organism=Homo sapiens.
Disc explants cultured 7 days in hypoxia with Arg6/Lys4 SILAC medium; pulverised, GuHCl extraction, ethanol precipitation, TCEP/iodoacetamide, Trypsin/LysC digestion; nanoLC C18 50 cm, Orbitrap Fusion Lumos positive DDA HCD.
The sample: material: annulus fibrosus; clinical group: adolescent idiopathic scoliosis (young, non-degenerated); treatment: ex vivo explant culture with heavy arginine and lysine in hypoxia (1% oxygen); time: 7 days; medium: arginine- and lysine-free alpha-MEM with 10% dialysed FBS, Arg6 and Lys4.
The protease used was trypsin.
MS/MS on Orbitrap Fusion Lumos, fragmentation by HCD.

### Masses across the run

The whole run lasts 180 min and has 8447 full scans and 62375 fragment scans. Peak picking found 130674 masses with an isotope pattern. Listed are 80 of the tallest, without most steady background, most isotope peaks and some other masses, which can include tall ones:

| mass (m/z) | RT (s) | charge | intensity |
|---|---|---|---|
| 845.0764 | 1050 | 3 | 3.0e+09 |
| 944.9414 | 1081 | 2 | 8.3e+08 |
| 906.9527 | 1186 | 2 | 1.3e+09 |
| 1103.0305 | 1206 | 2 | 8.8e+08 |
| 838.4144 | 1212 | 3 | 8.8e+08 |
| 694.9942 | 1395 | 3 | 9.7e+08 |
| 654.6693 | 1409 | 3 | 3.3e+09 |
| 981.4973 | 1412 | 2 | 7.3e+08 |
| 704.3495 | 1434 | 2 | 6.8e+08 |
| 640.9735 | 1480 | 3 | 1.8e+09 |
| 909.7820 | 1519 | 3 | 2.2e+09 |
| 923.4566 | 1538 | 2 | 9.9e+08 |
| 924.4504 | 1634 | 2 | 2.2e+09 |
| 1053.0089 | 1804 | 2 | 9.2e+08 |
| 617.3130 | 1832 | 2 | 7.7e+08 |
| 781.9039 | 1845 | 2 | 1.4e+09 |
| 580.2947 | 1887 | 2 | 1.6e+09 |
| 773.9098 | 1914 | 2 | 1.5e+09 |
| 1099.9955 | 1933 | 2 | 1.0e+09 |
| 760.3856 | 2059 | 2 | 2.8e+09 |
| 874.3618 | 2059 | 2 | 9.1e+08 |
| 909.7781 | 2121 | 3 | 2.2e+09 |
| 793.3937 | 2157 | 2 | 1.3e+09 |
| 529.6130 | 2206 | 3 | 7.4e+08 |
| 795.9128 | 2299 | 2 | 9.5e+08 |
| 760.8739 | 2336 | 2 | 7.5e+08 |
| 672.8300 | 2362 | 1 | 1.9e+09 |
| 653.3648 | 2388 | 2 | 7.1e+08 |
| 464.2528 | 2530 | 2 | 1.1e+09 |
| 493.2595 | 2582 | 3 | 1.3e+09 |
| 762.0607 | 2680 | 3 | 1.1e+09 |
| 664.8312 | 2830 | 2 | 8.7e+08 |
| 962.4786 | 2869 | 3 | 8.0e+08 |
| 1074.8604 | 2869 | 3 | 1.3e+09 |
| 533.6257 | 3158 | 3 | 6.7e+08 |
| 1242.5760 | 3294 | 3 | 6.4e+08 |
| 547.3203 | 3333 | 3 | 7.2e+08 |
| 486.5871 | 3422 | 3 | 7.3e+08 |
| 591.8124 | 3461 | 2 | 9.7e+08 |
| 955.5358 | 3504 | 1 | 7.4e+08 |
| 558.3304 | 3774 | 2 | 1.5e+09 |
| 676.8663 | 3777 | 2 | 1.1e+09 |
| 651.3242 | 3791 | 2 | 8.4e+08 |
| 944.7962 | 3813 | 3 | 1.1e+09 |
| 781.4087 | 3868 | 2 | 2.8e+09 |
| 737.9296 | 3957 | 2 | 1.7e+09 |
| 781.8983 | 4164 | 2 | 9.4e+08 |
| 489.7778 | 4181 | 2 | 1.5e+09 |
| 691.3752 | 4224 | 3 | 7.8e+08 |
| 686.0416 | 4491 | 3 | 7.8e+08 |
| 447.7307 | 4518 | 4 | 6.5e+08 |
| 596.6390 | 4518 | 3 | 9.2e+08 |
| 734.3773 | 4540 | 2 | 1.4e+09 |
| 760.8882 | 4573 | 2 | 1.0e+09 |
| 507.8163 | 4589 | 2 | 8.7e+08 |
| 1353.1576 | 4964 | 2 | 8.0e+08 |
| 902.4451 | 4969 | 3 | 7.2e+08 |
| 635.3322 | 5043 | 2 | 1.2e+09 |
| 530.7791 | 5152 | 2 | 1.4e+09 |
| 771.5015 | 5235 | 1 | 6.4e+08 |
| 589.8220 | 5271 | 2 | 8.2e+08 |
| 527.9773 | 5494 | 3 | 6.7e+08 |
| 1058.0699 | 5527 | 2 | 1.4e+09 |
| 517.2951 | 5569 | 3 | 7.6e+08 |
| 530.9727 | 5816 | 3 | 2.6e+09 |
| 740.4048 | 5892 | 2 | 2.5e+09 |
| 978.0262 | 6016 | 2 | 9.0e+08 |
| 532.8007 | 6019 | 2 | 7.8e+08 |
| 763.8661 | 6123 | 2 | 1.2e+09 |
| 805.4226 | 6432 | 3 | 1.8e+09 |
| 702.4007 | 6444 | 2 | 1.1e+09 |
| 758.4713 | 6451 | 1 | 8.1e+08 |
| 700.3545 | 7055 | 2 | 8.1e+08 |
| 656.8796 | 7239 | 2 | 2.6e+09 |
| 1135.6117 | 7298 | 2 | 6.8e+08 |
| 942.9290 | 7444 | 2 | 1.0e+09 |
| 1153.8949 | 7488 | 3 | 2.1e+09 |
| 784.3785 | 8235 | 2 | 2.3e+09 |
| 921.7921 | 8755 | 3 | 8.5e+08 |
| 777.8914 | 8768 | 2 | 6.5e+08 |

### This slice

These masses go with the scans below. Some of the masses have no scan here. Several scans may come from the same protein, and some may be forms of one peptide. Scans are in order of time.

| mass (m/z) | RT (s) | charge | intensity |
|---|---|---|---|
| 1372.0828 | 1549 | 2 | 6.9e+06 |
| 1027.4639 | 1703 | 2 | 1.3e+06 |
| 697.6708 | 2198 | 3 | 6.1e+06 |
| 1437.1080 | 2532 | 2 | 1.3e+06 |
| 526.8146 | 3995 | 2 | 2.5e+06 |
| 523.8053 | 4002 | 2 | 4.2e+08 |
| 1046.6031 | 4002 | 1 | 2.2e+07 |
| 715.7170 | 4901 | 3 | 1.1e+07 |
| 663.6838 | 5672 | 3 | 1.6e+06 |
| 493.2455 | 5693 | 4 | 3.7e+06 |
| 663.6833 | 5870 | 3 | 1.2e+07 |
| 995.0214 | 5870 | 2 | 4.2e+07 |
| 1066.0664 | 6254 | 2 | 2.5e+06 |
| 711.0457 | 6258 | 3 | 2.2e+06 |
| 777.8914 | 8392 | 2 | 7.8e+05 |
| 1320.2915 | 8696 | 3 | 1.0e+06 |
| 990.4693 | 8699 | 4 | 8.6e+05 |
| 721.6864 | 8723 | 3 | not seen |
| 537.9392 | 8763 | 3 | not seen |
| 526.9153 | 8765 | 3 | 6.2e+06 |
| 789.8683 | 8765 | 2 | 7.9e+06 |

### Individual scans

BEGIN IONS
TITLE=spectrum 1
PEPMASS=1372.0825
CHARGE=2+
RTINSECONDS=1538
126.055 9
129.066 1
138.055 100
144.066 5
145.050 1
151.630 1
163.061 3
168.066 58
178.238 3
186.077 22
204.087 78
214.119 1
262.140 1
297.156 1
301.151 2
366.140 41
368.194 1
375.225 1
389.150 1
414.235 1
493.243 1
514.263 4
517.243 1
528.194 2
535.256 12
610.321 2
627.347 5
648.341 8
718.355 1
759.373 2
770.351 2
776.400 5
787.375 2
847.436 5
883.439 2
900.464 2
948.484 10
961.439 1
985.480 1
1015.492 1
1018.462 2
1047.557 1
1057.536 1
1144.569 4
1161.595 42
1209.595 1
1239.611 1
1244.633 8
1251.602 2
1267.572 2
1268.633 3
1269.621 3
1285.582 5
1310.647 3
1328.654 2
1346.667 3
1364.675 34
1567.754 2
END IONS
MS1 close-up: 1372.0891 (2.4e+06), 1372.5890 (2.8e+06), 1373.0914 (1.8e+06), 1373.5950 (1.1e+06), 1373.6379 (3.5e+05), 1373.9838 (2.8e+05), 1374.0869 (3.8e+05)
What it could be:
  N[+1581.5551]VTAQIC[+57.0215]IDK [0.90]
From: Collagen alpha-1(VI) chain (COL6A1, P12109)
Peak assignments:
138.055,HexNAc fragment
204.087,HexNAc
168.066,HexNAc-2H2O
1161.595,Y0
366.140,HexHexNAc
1364.675,Y1
186.077,HexNAc-H2O
535.256,y_4
948.484,y_8
648.341,y_5
847.436,y_7
627.347,b_6
144.066,HexNAc fragment
776.400,y_6
514.263,b_5
1567.754,Y2
301.151,internal TAQ
528.194,Hex2HexNAc
759.373,y_6-NH3
610.321,b_6-NH3
787.375,b_7
900.464,b_8
883.439,b_8-NH3
770.351,b_7-NH3
214.119,b_2
1015.492,b_9
1047.557,y_9
368.194,b_4-H2O
262.140,y_2
389.150,internal C[+57.0215]ID
297.156,b_3-H2O
517.243,y_4-H2O
414.235,internal TAQI
375.225,y_3

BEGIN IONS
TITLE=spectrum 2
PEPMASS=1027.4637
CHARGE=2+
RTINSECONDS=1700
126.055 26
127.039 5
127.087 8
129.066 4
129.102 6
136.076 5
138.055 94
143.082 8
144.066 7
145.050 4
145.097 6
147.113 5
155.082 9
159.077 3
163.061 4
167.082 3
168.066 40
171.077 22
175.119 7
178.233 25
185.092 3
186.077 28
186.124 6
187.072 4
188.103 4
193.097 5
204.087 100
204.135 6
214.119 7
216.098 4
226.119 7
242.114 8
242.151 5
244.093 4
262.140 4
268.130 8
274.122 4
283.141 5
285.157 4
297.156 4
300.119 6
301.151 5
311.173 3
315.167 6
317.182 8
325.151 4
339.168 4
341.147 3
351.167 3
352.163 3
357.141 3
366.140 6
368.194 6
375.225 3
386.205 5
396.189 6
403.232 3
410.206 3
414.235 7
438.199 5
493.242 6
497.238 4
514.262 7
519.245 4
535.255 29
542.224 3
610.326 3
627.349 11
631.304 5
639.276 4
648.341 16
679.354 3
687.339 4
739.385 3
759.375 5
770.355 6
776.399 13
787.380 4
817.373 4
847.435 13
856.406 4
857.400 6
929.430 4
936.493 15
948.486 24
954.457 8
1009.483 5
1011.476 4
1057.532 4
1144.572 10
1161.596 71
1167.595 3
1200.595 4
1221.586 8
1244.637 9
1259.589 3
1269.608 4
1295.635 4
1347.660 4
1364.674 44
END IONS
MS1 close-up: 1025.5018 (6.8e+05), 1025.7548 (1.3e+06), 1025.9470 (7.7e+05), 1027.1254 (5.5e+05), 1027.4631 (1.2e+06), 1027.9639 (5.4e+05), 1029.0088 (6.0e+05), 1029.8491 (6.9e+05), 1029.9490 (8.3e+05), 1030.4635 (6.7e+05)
What it could be:
  N[+892.3172]VTAQIC[+57.0215]IDK [0.90]
From: Collagen alpha-1(VI) chain (COL6A1, P12109)
Peak assignments:
204.087,HexNAc
138.055,HexNAc fragment
1161.596,Y0
1364.674,Y1
168.066,HexNAc-2H2O
535.255,y_4
186.077,HexNAc-H2O
948.486,y_8
648.341,y_5
776.399,y_6
847.435,y_7
627.349,b_6
514.262,b_5
414.235,internal TAQI
144.066,HexNAc fragment
214.119,b_2
366.140,HexHexNAc
129.102,y_1-H2O
770.355,b_7-NH3
315.167,b_3
186.124,a_2
368.194,b_4-H2O
147.113,y_1
759.375,y_6-NH3
301.151,internal TAQ
386.205,b_4
283.141,internal TAQ-H2O
242.151,internal QI
262.140,y_2
787.380,b_7
274.122,internal IC[+57.0215]
497.238,b_5-NH3
297.156,b_3-H2O
375.225,y_3
610.326,b_6-NH3

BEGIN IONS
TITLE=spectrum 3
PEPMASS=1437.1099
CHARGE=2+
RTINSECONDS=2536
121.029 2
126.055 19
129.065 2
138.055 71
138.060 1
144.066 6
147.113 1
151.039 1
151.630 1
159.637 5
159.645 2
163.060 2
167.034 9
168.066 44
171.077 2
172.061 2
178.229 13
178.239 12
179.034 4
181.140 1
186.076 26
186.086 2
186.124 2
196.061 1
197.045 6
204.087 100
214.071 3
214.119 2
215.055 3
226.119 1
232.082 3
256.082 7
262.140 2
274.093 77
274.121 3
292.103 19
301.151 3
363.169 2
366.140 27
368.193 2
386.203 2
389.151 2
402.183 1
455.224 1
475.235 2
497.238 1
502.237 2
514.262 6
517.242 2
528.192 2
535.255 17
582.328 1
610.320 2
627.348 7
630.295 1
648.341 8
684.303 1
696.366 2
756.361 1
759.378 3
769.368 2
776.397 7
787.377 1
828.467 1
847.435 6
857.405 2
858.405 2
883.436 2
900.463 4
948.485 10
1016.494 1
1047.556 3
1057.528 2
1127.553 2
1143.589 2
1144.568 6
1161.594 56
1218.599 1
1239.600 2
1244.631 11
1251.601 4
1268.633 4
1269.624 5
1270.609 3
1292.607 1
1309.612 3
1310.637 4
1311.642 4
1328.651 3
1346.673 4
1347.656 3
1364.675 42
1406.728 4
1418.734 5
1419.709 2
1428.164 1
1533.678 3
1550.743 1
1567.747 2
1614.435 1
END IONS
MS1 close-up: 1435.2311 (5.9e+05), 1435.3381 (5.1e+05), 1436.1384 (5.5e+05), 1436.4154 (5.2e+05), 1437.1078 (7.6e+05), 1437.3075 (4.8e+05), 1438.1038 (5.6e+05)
What it could be:
  N[+1710.5977]VTAQIC[+57.0215]IDK at M+1 [0.90]
From: Collagen alpha-1(VI) chain (COL6A1, P12109)
Peak assignments:
204.087,HexNAc
274.093,NeuAc-H2O
138.055,HexNAc fragment
1161.594,Y0
168.066,HexNAc-2H2O
1364.675,Y1
366.140,HexHexNAc
186.076,HexNAc-H2O
292.103,NeuAc
535.255,y_4
948.485,y_8
648.341,y_5
627.348,b_6
776.397,y_6
514.262,b_5
144.066,HexNAc fragment
847.435,y_7
900.463,b_8
1047.556,y_9
301.151,internal TAQ
274.121,internal IC[+57.0215]
759.378,y_6-NH3
389.151,internal C[+57.0215]ID
517.242,y_4-H2O
262.140,y_2
368.193,b_4-H2O
610.320,b_6-NH3
214.119,b_2
1567.747,Y2
883.436,b_8-NH3
386.203,b_4
528.192,Hex2HexNAc
502.237,internal IC[+57.0215]ID
186.124,a_2
769.368,b_7-H2O
497.238,b_5-NH3
787.377,b_7
147.113,y_1
402.183,internal QIC[+57.0215]

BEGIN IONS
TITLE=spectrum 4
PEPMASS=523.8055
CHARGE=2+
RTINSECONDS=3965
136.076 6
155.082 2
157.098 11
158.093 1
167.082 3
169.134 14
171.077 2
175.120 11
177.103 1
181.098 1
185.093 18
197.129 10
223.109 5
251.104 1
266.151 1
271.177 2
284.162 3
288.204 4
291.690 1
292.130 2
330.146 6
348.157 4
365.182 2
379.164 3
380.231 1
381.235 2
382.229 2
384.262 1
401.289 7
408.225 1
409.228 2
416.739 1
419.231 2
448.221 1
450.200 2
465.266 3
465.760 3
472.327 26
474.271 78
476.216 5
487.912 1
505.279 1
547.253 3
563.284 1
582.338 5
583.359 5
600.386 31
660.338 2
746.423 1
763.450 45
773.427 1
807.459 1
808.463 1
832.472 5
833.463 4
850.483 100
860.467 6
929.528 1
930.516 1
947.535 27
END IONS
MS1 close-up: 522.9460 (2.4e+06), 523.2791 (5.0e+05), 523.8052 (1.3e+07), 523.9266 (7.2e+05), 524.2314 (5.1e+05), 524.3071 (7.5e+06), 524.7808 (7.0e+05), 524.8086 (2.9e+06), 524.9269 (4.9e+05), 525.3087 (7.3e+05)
What it could be:
  VPSYQALLR [0.99]
From: Collagen alpha-1(VI) chain (COL6A1, P12109)
Peak assignments:
850.483,y_7
474.271,y_8++
763.450,y_6
600.386,y_5
947.535,y_8
472.327,y_4
185.093,internal PS
169.134,a_2
157.098,internal PS-CO
175.120,y_1
197.129,b_2
401.289,y_3
136.076,imm(Y)
330.146,internal PSY-H2O
832.472,y_7-H2O
223.109,internal SY-CO
476.216,internal PSYQ
583.359,y_5-NH3
288.204,y_2
833.463,y_7-NH3
348.157,internal PSY
284.162,b_3
167.082,internal PS-H2O
465.760,y_8-NH3++
379.164,internal SYQ
465.266,y_8-H2O++
547.253,internal PSYQA
292.130,internal YQ
450.200,internal SYQA
271.177,y_2-NH3
660.338,internal PSYQAL
382.229,y_6++
266.151,b_3-H2O
746.423,y_6-NH3
251.104,internal SY
416.739,y_7-H2O++
930.516,y_8-NH3
384.262,y_3-NH3
158.093,y_1-NH3
929.528,y_8-H2O

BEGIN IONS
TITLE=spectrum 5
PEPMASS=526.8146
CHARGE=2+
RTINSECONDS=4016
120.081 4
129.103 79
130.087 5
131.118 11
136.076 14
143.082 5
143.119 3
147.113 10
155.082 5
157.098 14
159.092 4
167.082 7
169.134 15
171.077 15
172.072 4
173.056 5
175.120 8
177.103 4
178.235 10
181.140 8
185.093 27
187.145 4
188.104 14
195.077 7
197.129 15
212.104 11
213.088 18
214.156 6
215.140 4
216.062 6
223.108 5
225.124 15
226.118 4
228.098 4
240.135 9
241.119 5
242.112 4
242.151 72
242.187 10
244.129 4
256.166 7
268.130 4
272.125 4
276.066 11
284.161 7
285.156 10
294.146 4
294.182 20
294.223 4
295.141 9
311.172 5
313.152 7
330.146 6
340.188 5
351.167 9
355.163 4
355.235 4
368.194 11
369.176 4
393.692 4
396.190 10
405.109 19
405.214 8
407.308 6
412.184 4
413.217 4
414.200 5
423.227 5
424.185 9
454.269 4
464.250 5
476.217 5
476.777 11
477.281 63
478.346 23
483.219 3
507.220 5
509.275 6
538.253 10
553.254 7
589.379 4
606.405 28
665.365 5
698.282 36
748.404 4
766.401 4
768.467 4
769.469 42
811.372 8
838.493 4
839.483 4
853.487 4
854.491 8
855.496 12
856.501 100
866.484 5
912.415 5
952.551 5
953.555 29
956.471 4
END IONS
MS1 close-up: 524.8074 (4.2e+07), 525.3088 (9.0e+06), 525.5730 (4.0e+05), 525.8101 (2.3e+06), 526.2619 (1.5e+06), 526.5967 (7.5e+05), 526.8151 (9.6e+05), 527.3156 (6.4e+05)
Against scan 4, the neutral mass is about 6.02 Da heavier. The peaks in common include scan 4's b_2 and b_3. Moved by the same mass: scan 4's y_1 to 181.140, y_2 to 294.223, y_3 to 407.308, y_4 to 478.346, y_5 to 606.405.
What it could be:
  VPSYQALLR[+6.0201] [0.99]
From: Collagen alpha-1(VI) chain (COL6A1, P12109)
Peak assignments:
856.501,y_7
477.281,y_8++
769.469,y_6
953.555,y_8
606.405,y_5
478.346,y_4
197.129,b_2
169.134,a_2
136.076,imm(Y)
181.140,y_1
256.166,a_3
284.161,b_3
407.308,y_3
476.217,internal PSYQ
838.493,y_7-H2O
589.379,y_5-NH3
839.483,y_7-NH3
294.223,y_2

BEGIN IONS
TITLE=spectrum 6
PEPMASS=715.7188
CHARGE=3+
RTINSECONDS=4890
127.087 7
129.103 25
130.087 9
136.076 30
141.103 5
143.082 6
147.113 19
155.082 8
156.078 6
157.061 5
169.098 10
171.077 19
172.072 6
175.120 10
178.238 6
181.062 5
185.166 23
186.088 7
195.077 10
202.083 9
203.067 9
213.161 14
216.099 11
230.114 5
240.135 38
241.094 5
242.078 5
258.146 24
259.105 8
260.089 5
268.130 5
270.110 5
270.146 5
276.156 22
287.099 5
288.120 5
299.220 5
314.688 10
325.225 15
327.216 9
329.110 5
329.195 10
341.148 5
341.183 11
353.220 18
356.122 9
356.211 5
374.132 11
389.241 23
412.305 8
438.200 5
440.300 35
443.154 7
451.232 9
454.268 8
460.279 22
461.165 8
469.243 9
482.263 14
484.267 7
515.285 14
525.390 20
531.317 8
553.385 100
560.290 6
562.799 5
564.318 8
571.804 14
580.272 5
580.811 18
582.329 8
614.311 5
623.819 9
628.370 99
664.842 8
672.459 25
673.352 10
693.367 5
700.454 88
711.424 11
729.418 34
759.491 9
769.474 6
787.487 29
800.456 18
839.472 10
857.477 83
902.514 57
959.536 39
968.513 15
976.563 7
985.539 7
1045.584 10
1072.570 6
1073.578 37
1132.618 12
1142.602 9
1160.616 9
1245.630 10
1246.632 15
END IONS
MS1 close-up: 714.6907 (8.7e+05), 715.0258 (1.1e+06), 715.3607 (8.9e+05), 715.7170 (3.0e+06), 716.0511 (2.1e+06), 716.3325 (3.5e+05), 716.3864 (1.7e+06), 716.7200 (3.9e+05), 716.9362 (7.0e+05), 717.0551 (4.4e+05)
What it could be:
  [+57.0215]-RLLLFSDGNSQGATPAAIEK [0.70]
  another sequence or form [0.30]
From: Collagen alpha-1(VI) chain (COL6A1, P12109), if the peptide is right
Peak assignments:
553.385,b_4
628.370,y_6
700.454,b_5
857.477,y_9
902.514,b_7
959.536,b_8
240.135,internal PAA
1073.578,b_9
440.300,b_3
729.418,y_7
787.487,b_6
129.103,y_1-H2O
672.459,a_5
258.146,y_2-H2O
389.241,y_3
276.156,y_2
460.279,y_4
525.390,a_4
147.113,y_1
353.220,internal PAAI
800.456,y_8
580.811,b_10++
968.513,y_10-NH3
571.804,b_10-H2O++
482.263,internal PAAIE
1132.618,a_10
374.132,internal SDGN
216.099,internal SQ
341.183,internal ATPA
673.352,b_12++
1045.584,a_9
169.098,internal PA
314.688,y_6++
839.472,y_9-H2O
130.087,y_1-NH3
327.216,b_2
1142.602,b_10-H2O
202.083,internal NS
203.067,internal SD
759.491,a_6
1160.616,b_10
531.317,y_5
259.105,internal GNS
412.305,a_3
664.842,b_12-NH3++
484.267,y_10-H2O++
985.539,y_10
186.088,internal QG
769.474,b_6-H2O
1072.570,y_11
143.082,internal AA
172.072,internal GN
241.094,internal GNS-H2O
242.078,internal SDG-H2O
287.099,internal DGN
299.220,a_2
141.103,internal PA-CO
270.146,internal ATP
356.211,y_7-H2O++
260.089,internal SDG
230.114,internal GAT

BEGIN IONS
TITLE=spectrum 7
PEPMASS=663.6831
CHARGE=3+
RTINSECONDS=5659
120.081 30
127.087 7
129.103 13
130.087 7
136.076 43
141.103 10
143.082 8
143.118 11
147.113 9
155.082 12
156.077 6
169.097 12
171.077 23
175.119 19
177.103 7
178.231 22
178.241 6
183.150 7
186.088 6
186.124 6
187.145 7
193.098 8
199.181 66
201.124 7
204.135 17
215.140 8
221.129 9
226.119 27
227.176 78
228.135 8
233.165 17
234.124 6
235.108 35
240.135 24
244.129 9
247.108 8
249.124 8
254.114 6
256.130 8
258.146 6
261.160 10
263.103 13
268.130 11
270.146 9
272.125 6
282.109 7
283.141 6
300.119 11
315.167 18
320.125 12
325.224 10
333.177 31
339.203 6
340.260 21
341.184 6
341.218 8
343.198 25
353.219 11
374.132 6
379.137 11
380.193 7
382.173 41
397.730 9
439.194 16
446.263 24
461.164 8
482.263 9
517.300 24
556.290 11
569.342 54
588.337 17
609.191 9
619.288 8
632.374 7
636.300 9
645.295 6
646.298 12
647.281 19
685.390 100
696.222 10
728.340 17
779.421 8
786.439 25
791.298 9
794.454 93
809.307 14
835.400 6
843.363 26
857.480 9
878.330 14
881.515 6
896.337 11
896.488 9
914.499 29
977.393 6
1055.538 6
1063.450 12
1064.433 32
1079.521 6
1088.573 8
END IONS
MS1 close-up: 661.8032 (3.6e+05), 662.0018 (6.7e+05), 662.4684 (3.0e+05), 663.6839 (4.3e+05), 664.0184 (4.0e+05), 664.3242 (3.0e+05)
What it could be:
  LLLFSDGNSQGATPAAIE[+57.0215]K [0.75]
  another sequence or form [0.25]
From: Collagen alpha-1(VI) chain (COL6A1, P12109), if the peptide is right
Peak assignments:
685.390,y_6
227.176,b_2
199.181,a_2
333.177,y_2
120.081,imm(F)
914.499,y_9
786.439,y_7
343.198,y_6++
446.263,y_3
517.300,y_4
240.135,internal PAA
340.260,b_3
315.167,y_2-H2O
588.337,y_5
129.103,y_1-H2O
353.219,internal PAAI
556.290,y_11-H2O++
857.480,y_8
896.488,y_9-H2O
147.113,y_1
270.146,internal ATP
130.087,y_1-NH3
341.184,internal ATPA
374.132,internal SDGN

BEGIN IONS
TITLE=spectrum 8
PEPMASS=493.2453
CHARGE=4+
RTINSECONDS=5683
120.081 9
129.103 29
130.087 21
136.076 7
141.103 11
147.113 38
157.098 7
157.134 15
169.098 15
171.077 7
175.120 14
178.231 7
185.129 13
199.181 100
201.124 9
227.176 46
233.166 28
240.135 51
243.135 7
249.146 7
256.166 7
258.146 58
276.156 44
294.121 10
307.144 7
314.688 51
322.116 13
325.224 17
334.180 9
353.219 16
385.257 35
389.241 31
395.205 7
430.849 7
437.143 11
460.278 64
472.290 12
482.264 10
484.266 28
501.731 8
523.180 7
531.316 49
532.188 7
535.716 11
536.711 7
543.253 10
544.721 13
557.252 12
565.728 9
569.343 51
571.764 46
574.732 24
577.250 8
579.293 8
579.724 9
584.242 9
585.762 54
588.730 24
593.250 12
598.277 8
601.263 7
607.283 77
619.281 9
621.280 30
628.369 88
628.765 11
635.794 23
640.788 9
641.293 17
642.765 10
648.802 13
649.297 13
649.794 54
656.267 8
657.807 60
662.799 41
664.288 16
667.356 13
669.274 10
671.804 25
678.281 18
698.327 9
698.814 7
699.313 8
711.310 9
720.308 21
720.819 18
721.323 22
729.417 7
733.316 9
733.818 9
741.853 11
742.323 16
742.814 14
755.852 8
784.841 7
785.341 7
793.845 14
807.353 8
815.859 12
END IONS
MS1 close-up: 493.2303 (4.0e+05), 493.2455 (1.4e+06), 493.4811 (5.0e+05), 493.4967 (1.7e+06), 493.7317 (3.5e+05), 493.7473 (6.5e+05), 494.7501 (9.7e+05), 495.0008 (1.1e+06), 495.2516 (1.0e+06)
What it could be:
  LLLFSDGNSQGATPAAIEK, carrying a calcium ion in place of two protons (+37.947 Da) at an undetermined site [0.90]
From: Collagen alpha-1(VI) chain (COL6A1, P12109)
Peak assignments:
199.181,a_2
628.369,y_6
460.278,y_4
258.146,y_2-H2O
314.688,y_6++
240.135,internal PAA
531.316,y_5
227.176,b_2
276.156,y_2
147.113,y_1
389.241,y_3
129.103,y_1-H2O
484.266,y_10-H2O++
130.087,y_1-NH3
353.219,internal PAAI
742.323,y_15++
815.859,y_16++
482.264,internal PAAIE
120.081,imm(F)
733.818,y_15-H2O++ isotope
733.316,y_15-H2O++
699.313,y_14++ isotope
698.814,y_14++
729.417,y_7
256.166,internal AAI

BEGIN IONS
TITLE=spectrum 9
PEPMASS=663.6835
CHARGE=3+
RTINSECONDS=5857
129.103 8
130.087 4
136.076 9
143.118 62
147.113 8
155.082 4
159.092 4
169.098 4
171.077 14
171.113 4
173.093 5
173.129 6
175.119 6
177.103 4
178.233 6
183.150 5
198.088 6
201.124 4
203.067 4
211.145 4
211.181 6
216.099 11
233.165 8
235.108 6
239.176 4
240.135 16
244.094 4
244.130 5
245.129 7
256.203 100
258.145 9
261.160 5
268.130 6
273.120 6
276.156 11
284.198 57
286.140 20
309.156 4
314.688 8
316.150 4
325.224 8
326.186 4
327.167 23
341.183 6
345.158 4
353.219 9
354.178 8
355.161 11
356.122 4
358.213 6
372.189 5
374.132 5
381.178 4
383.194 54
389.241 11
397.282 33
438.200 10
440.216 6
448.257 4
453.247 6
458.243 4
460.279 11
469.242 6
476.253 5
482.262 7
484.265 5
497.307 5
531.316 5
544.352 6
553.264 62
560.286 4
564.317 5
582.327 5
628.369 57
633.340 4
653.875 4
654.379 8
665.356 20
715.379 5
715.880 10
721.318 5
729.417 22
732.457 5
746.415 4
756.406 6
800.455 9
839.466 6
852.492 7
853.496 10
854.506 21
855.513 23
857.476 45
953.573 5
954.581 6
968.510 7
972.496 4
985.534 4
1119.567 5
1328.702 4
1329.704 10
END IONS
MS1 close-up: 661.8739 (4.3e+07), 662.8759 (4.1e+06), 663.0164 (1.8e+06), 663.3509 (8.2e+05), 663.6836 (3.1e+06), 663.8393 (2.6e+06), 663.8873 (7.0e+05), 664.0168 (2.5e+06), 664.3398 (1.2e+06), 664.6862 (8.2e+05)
Compared with scan 8, the neutral mass is about 19.08 Da heavier. Shared peaks include scan 8's y_1, y_2, y_3, y_4, y_5, y_6, y_6++ and y_7.
What it could be:
  [+57.0215]-LLLFSDGNSQGATPAAIEK [0.85]
  another sequence or form [0.15]
From: Collagen alpha-1(VI) chain (COL6A1, P12109)
Peak assignments:
256.203,a_2
143.118,a_1
628.369,y_6
284.198,b_2
857.476,y_9
397.282,b_3
327.167,internal GATP
729.417,y_7
240.135,internal PAA
389.241,y_3
276.156,y_2
216.099,internal SQ
460.279,y_4
353.219,internal PAAI
258.145,y_2-H2O
800.455,y_8
233.165,internal LF-CO
314.688,y_6++
129.103,y_1-H2O
147.113,y_1
968.510,y_10-NH3
482.262,internal PAAIE
273.120,internal SQG
544.352,b_4
341.183,internal ATPA
235.108,internal FS
839.466,y_9-H2O
198.088,internal SQ-H2O
374.132,internal SDGN
261.160,internal LF
484.265,y_10-H2O++
173.093,internal AT
531.316,y_5
203.067,internal SD
171.113,b_1
169.098,internal PA
746.415,b_6
130.087,y_1-NH3
985.534,y_10
155.082,internal AT-H2O

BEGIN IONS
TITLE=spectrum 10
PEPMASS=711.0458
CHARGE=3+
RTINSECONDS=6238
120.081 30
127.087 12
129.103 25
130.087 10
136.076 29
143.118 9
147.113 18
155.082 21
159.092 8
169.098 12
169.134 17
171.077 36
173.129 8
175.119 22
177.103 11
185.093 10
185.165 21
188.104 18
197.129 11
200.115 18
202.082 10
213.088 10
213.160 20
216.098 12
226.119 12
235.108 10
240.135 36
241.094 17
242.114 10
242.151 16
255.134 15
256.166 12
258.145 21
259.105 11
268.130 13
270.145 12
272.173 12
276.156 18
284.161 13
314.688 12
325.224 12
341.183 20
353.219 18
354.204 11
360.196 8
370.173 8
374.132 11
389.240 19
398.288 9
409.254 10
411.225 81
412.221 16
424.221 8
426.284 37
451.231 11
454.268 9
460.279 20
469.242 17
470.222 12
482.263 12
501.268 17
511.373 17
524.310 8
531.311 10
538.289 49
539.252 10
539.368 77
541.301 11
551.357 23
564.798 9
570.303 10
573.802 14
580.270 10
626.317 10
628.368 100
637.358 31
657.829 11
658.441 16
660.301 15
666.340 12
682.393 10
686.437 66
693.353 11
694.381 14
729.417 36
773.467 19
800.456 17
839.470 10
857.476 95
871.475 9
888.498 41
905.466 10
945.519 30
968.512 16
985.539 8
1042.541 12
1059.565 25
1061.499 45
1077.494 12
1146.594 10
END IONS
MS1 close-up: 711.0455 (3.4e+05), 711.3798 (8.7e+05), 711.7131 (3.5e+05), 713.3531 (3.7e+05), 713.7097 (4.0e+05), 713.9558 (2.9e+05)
Against scan 9, the neutral mass is about 142.09 Da heavier. The peaks in common include that scan's y_4, y_5, y_6, y_6++, y_7, y_8, y_9 and y_10. Shifted by that mass: that scan's b_2 to 426.284 (b_3 here), b_3 to 539.368 (b_4 here), b_4 to 686.437 (b_5 here), b_6 to 888.498 (b_7 here).
What it could be:
  [+43.0058]-RLLLFSDGNSQGATPAAIEK [0.85]
  another sequence or form [0.15]
From: Collagen alpha-1(VI) chain (COL6A1, P12109)
Peak assignments:
628.368,y_6
857.476,y_9
539.368,b_4
686.437,b_5
888.498,b_7
426.284,b_3
240.135,internal PAA
729.417,y_7
120.081,imm(F)
945.519,b_8
1059.565,b_9
129.103,y_1-H2O
258.145,y_2-H2O
341.183,internal ATPA
460.279,y_4
389.240,y_3
773.467,b_6
200.115,b_1
276.156,y_2
188.104,internal SQ-CO
147.113,y_1
353.219,internal PAAI
511.373,a_4
800.456,y_8
241.094,internal GNS-H2O
968.512,y_10-NH3
658.441,a_5
573.802,b_10++
666.340,b_12++
256.166,internal AAI
169.098,internal PA
216.098,internal SQ
314.688,y_6++
270.145,internal ATP
1042.541,b_9-NH3
482.263,internal PAAIE
693.353,b_13-NH3++
657.829,b_12-NH3++
374.132,internal SDGN
259.105,internal GNS
235.108,internal FS
839.470,y_9-H2O
409.254,b_3-NH3
1146.594,b_10
130.087,y_1-NH3
531.311,y_5
202.082,internal NS
871.475,b_7-NH3
564.798,b_10-H2O++
398.288,a_3
985.539,y_10

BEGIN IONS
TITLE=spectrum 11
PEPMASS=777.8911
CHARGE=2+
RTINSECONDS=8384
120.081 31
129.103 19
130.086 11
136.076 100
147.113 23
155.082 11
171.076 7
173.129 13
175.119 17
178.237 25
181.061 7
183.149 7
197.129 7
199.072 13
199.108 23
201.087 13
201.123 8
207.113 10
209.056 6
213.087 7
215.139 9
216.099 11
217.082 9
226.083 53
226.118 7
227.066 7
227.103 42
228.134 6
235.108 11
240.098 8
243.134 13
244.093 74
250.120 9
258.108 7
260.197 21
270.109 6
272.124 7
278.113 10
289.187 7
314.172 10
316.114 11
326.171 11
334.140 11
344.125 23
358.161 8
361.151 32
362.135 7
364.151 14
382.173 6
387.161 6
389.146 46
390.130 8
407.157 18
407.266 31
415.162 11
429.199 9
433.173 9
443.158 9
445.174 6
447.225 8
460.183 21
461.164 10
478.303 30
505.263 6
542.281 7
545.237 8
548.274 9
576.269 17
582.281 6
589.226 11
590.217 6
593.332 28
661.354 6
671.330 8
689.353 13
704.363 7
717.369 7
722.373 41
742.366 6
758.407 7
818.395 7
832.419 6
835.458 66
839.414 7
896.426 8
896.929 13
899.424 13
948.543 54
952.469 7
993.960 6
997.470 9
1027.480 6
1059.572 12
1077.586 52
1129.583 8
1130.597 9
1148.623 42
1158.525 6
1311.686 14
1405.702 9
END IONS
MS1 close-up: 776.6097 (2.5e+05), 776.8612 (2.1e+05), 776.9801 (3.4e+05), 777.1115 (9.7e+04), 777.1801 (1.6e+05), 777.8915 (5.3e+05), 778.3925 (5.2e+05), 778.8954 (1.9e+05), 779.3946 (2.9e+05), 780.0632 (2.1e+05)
What it could be:
  ENYAELLEDAFLK [0.99]
From: Collagen alpha-1(VI) chain (COL6A1, P12109)
Peak assignments:
136.076,imm(Y)
244.093,b_2
835.458,y_7
948.543,y_8
226.083,b_2-H2O
1077.586,y_9
389.146,b_3-H2O
1148.623,y_10
722.373,y_6
120.081,imm(F)
407.266,y_3
478.303,y_4
593.332,y_5
147.113,y_1
260.197,y_2
460.183,b_4-H2O
129.103,y_1-H2O
407.157,b_3
364.151,internal YAE
1311.686,y_11
201.087,internal AE
243.134,internal EL
1059.572,y_9-H2O
216.099,a_2
235.108,internal YA
589.226,b_5-H2O
130.086,y_1-NH3
334.140,internal DAF
316.114,internal EDA
314.172,internal AEL
207.113,internal YA-CO
461.164,b_4-NH3
278.113,internal NY
250.120,internal NY-CO
215.139,internal EL-CO
429.199,internal LEDA
447.225,internal DAFL
358.161,internal LED
390.130,b_3-NH3
227.066,b_2-NH3
704.363,y_6-H2O

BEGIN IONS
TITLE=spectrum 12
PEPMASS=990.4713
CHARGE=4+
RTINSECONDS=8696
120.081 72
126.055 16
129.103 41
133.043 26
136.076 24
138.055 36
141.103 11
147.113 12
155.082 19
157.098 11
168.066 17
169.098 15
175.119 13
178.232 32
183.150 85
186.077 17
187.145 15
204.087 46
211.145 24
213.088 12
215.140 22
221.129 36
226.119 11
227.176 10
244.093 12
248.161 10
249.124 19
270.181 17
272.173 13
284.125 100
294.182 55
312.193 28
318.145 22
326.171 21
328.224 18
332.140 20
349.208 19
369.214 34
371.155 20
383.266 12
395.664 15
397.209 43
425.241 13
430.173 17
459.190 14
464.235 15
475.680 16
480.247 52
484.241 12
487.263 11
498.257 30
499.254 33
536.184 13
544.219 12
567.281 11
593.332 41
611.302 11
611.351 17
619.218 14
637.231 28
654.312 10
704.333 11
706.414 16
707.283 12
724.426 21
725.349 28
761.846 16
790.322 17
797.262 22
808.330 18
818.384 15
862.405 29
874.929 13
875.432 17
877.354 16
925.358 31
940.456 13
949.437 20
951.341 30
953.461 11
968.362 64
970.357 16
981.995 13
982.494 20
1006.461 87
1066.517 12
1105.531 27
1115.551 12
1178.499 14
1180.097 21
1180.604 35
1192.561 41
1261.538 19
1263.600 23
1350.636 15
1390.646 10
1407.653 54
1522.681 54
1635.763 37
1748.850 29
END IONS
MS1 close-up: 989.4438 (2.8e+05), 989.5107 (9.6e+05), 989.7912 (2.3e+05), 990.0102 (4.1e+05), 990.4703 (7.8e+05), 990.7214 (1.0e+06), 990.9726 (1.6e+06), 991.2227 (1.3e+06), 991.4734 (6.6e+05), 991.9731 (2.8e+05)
What it could be:
  [+43.0058]-KC[+57.0215]PDYTC[+57.0215]PITFSSPADITILLDGSASVGSHNFDTTK [0.85]
  another sequence or form [0.15]
From: Collagen alpha-1(VI) chain (COL6A1, P12109)
Peak assignments:
284.125,internal PAD
1006.461,y_9
120.081,imm(F)
968.362,b_7
294.182,internal PIT-H2O
1407.653,y_14
1522.681,y_15
397.209,internal PADI
129.103,y_1-H2O
1192.561,y_11
1635.763,y_16
1180.604,y_23++ isotope
951.341,b_7-NH3
498.257,internal PADIT
1748.850,y_17
862.405,y_7
637.231,internal PDYTC[+57.0215]
312.193,internal PIT
725.349,y_6
1105.531,y_10
133.043,imm(C(cam))
136.076,imm(Y)
1263.600,y_12
1180.097,y_23++
332.140,b_2
371.155,internal SPAD
949.437,y_8
982.494,y_19++ isotope
349.208,y_3
1261.538,b_10-H2O
328.224,internal ITI
808.330,b_6
875.432,y_17++ isotope
790.322,b_6-H2O
761.846,y_15++
475.680,b_7-H2O++
818.384,y_16++
1350.636,y_13
464.235,y_4
395.664,b_6-H2O++
1178.499,b_9
874.929,y_17++
981.995,y_19++
536.184,internal C[+57.0215]PDY
544.219,b_4
147.113,y_1
707.283,b_5
704.333,y_14++
611.302,y_5
248.161,y_2

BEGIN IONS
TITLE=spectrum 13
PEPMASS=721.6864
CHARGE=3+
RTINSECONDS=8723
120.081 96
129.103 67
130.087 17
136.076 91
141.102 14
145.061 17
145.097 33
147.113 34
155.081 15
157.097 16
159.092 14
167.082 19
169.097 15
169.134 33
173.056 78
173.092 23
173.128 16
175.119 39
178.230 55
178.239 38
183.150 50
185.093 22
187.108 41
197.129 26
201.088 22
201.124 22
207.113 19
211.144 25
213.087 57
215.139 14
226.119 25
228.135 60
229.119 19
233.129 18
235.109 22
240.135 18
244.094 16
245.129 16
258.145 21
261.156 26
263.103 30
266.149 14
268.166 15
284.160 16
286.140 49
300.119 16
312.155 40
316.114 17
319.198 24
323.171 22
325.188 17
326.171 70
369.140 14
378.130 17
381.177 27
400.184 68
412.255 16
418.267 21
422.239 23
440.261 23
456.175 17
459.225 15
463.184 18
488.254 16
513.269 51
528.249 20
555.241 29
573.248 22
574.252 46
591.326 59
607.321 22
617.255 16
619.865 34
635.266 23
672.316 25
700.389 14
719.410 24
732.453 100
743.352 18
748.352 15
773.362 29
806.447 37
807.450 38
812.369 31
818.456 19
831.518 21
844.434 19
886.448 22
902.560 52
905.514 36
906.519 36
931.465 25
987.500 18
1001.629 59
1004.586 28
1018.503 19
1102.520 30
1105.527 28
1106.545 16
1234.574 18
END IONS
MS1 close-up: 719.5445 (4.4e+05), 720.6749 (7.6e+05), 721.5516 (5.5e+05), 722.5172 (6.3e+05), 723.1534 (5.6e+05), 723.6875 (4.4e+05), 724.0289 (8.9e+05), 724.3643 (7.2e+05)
What it could be:
  TAFDEAIAELDTLNEESYK[+4.0251] [0.85]
  another sequence or form [0.15]
From: 14-3-3 protein beta/alpha (YWHAB, P31946)
Peak assignments:
120.081,imm(F)
136.076,imm(Y)
145.097,a_2
1102.520,y_9
773.362,y_6
173.092,b_2
635.266,b_6
886.448,y_7
987.500,y_8
617.255,b_6-H2O
155.081,b_2-H2O
748.352,b_7

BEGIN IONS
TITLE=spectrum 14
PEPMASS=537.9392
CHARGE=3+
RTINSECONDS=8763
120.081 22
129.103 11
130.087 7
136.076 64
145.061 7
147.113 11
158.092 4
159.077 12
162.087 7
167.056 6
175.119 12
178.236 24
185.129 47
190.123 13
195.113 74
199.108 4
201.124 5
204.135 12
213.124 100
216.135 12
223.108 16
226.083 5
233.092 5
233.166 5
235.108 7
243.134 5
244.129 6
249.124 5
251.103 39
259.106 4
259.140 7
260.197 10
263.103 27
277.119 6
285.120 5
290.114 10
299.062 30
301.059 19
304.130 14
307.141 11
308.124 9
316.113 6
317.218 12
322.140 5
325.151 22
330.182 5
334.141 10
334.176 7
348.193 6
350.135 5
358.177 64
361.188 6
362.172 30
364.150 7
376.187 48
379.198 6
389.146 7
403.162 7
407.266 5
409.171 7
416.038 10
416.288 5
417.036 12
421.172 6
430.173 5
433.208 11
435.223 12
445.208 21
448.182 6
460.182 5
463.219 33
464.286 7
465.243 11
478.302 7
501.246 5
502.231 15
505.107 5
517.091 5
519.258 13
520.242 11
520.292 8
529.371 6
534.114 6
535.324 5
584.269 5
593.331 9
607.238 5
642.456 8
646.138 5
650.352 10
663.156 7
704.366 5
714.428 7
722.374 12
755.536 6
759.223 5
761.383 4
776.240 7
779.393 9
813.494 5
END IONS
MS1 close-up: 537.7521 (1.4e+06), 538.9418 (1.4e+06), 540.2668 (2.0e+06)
What it could be:
  ENYAELLE[+57.0215]DAFLK [0.20]
  ENYAELLED[+57.0215]AFLK [0.10]
  ENYAE[+57.0215]LLEDAFLK [0.05]
  another sequence or form [0.65]
From: Collagen alpha-1(VI) chain (COL6A1, P12109), if the peptide is right
Peak assignments, assuming the first:
136.076,imm(Y)
120.081,imm(F)
204.135,y_3++
129.103,y_1-H2O
147.113,y_1
260.197,y_2
779.393,y_6
593.331,y_5
389.146,b_3-H2O
478.302,y_4
130.087,y_1-NH3
460.182,b_4-H2O
226.083,b_2-H2O
407.266,y_3
607.238,b_5
761.383,y_6-H2O

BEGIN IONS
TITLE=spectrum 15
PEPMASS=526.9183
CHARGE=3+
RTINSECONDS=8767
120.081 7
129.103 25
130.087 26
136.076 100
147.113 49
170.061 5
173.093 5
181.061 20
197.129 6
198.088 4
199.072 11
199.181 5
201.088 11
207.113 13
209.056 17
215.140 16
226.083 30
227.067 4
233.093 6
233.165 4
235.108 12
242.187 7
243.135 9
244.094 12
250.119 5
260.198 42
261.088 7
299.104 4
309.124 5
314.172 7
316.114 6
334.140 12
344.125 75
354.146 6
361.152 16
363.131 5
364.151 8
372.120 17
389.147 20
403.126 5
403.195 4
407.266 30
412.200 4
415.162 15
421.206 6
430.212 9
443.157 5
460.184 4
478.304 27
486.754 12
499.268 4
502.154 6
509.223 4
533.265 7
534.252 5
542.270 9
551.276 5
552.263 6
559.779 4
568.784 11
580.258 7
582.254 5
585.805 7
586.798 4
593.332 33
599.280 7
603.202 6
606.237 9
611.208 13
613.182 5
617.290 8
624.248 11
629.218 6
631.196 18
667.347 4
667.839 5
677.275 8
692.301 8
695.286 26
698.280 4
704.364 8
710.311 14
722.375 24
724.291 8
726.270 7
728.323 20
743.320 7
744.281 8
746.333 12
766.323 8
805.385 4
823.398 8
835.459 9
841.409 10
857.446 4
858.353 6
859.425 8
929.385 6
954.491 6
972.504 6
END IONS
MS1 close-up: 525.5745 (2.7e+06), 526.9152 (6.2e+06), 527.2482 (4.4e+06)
Compared with scan 11, the neutral mass is about 23.97 Da heavier. Shared peaks include that scan's b_2, y_1, y_2, y_3, y_4 and y_5. Moved by the same mass: that scan's y_6 to 746.333, y_8 to 972.504.
What it could be:
  ENYAELLEDAFLK plus an aluminium ion in place of three protons (+23.958 Da), site not determined [0.90]
From: Collagen alpha-1(VI) chain (COL6A1, P12109)
Peak assignments:
136.076,imm(Y)
147.113,y_1
260.198,y_2
593.332,y_5
226.083,b_2-H2O
407.266,y_3
478.304,y_4
130.087,y_1-NH3
129.103,y_1-H2O
728.323,y_6-H2O
389.147,b_3-H2O
215.140,internal EL-CO
207.113,internal YA-CO
486.754,y_8++
334.140,internal DAF
244.094,b_2
235.108,internal YA
746.333,y_6
201.088,internal AE
841.409,y_7-H2O
243.135,internal EL
430.212,y_7++
542.270,y_9-H2O++
364.151,internal YAE
120.081,imm(F)
314.172,internal AEL
242.187,y_2-H2O
421.206,y_7-H2O++
954.491,y_8-H2O
972.504,y_8
551.276,y_9++
173.093,internal AE-CO
227.067,b_2-NH3
460.184,b_4-H2O
586.798,y_10++
509.223,internal ELLE[+23.9581]

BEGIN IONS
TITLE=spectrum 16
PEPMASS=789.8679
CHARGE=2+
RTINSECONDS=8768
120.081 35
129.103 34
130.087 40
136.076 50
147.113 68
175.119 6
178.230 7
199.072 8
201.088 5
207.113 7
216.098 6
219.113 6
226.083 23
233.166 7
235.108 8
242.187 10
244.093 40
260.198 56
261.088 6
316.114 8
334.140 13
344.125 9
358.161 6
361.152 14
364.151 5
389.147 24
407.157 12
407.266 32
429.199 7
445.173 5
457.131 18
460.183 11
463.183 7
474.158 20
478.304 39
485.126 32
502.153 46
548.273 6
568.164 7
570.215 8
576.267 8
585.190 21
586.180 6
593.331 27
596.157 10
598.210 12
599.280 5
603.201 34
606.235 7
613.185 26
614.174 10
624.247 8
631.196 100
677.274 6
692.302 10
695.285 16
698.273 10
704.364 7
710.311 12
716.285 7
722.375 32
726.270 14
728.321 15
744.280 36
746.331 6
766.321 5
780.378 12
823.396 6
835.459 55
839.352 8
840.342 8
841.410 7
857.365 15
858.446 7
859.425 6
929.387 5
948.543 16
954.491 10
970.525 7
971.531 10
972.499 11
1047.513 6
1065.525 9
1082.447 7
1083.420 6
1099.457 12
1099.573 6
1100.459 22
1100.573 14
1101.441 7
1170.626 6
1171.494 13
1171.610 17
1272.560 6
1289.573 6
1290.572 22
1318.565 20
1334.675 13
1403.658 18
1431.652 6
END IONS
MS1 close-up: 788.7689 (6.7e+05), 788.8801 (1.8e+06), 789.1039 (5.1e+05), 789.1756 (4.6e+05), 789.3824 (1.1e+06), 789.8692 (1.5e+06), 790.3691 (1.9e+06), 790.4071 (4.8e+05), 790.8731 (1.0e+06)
Same neutral mass as scan 15, in a different charge state and at about the same time. A modification may sit on another residue here, which would move the fragments between the two sites. Recurring here: scan 15's b_2, y_1, y_2, y_3, y_4 and y_5.
What it could be:
  ENYAELLEDAFLK with an aluminium ion in place of three protons (+23.958 Da) (unlocalised) [0.90]
From: Collagen alpha-1(VI) chain (COL6A1, P12109)
Peak assignments:
631.196,b_5
147.113,y_1
260.198,y_2
835.459,y_7
136.076,imm(Y)
502.153,internal NYAE[+23.9581]
244.093,b_2
130.087,y_1-NH3
478.304,y_4
744.280,b_6
120.081,imm(F)
129.103,y_1-H2O
603.201,a_5
722.375,y_6
407.266,y_3
593.331,y_5
613.185,b_5-H2O
389.147,b_3-H2O
226.083,b_2-H2O
948.543,y_8
857.365,b_7
726.270,b_6-H2O
334.140,internal DAF
407.157,b_3
460.183,b_4-H2O
614.174,b_5-NH3
242.187,y_2-H2O
235.108,internal YA
316.114,internal EDA
840.342,b_7-NH3
839.352,b_7-H2O
463.183,internal EDAF
716.285,a_6
429.199,internal LEDA
1101.441,b_9
704.364,y_6-H2O
207.113,internal YA-CO
1083.420,b_9-H2O
216.098,a_2
358.161,internal LED
219.113,internal AF

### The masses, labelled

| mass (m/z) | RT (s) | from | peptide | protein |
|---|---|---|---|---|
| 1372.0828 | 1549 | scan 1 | N[+1581.5551]VTAQIC[+57.0215]IDK | COL6A1 |
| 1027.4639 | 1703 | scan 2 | N[+892.3172]VTAQIC[+57.0215]IDK | COL6A1 |
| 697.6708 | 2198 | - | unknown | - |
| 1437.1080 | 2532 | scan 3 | N[+1710.5977]VTAQIC[+57.0215]IDK at M+1 | COL6A1 |
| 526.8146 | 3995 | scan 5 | VPSYQALLR[+6.0201] | COL6A1 |
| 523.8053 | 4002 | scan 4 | VPSYQALLR | COL6A1 |
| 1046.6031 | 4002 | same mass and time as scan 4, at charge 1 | VPSYQALLR | COL6A1 |
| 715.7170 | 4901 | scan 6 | [+57.0215]-RLLLFSDGNSQGATPAAIEK (uncertain) | COL6A1, if the peptide is right |
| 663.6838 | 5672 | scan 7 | LLLFSDGNSQGATPAAIE[+57.0215]K (uncertain) | COL6A1, if the peptide is right |
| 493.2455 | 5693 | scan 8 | LLLFSDGNSQGATPAAIEK with a calcium ion in place of two protons (+37.947 Da); the site is not settled | COL6A1 |
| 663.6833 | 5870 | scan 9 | [+57.0215]-LLLFSDGNSQGATPAAIEK | COL6A1 |
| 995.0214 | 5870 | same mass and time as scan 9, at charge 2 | [+57.0215]-LLLFSDGNSQGATPAAIEK | COL6A1 |
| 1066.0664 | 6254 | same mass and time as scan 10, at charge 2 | [+43.0058]-RLLLFSDGNSQGATPAAIEK | COL6A1 |
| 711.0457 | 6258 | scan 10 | [+43.0058]-RLLLFSDGNSQGATPAAIEK | COL6A1 |
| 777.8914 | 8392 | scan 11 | ENYAELLEDAFLK | COL6A1 |
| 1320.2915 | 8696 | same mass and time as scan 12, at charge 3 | [+43.0058]-KC[+57.0215]PDYTC[+57.0215]PITFSSPADITILLDGSASVGSHNFDTTK | COL6A1 |
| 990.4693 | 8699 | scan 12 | [+43.0058]-KC[+57.0215]PDYTC[+57.0215]PITFSSPADITILLDGSASVGSHNFDTTK | COL6A1 |
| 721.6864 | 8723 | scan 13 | TAFDEAIAELDTLNEESYK[+4.0251] | YWHAB |
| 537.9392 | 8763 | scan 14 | ENYAELLE[+57.0215]DAFLK (only a guess) | COL6A1, if the peptide is right |
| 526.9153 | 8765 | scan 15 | ENYAELLEDAFLK, carrying an aluminium ion in place of three protons (+23.958 Da) at an undetermined site | COL6A1 |
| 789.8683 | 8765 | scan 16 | ENYAELLEDAFLK with an aluminium ion in place of three protons (+23.958 Da); the site is not settled | COL6A1 |

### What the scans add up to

- Scans 1, 2, 3, 4, 5, 8, 9, 10, 11, 12, 15 and 16: 6 peptides of Collagen alpha-1(VI) chain (COL6A1, P12109). These scans cover residues 791-849, 938-957 and 1006-1014 of its 1028 residues. Scans 6, 7 and 14 may belong here too.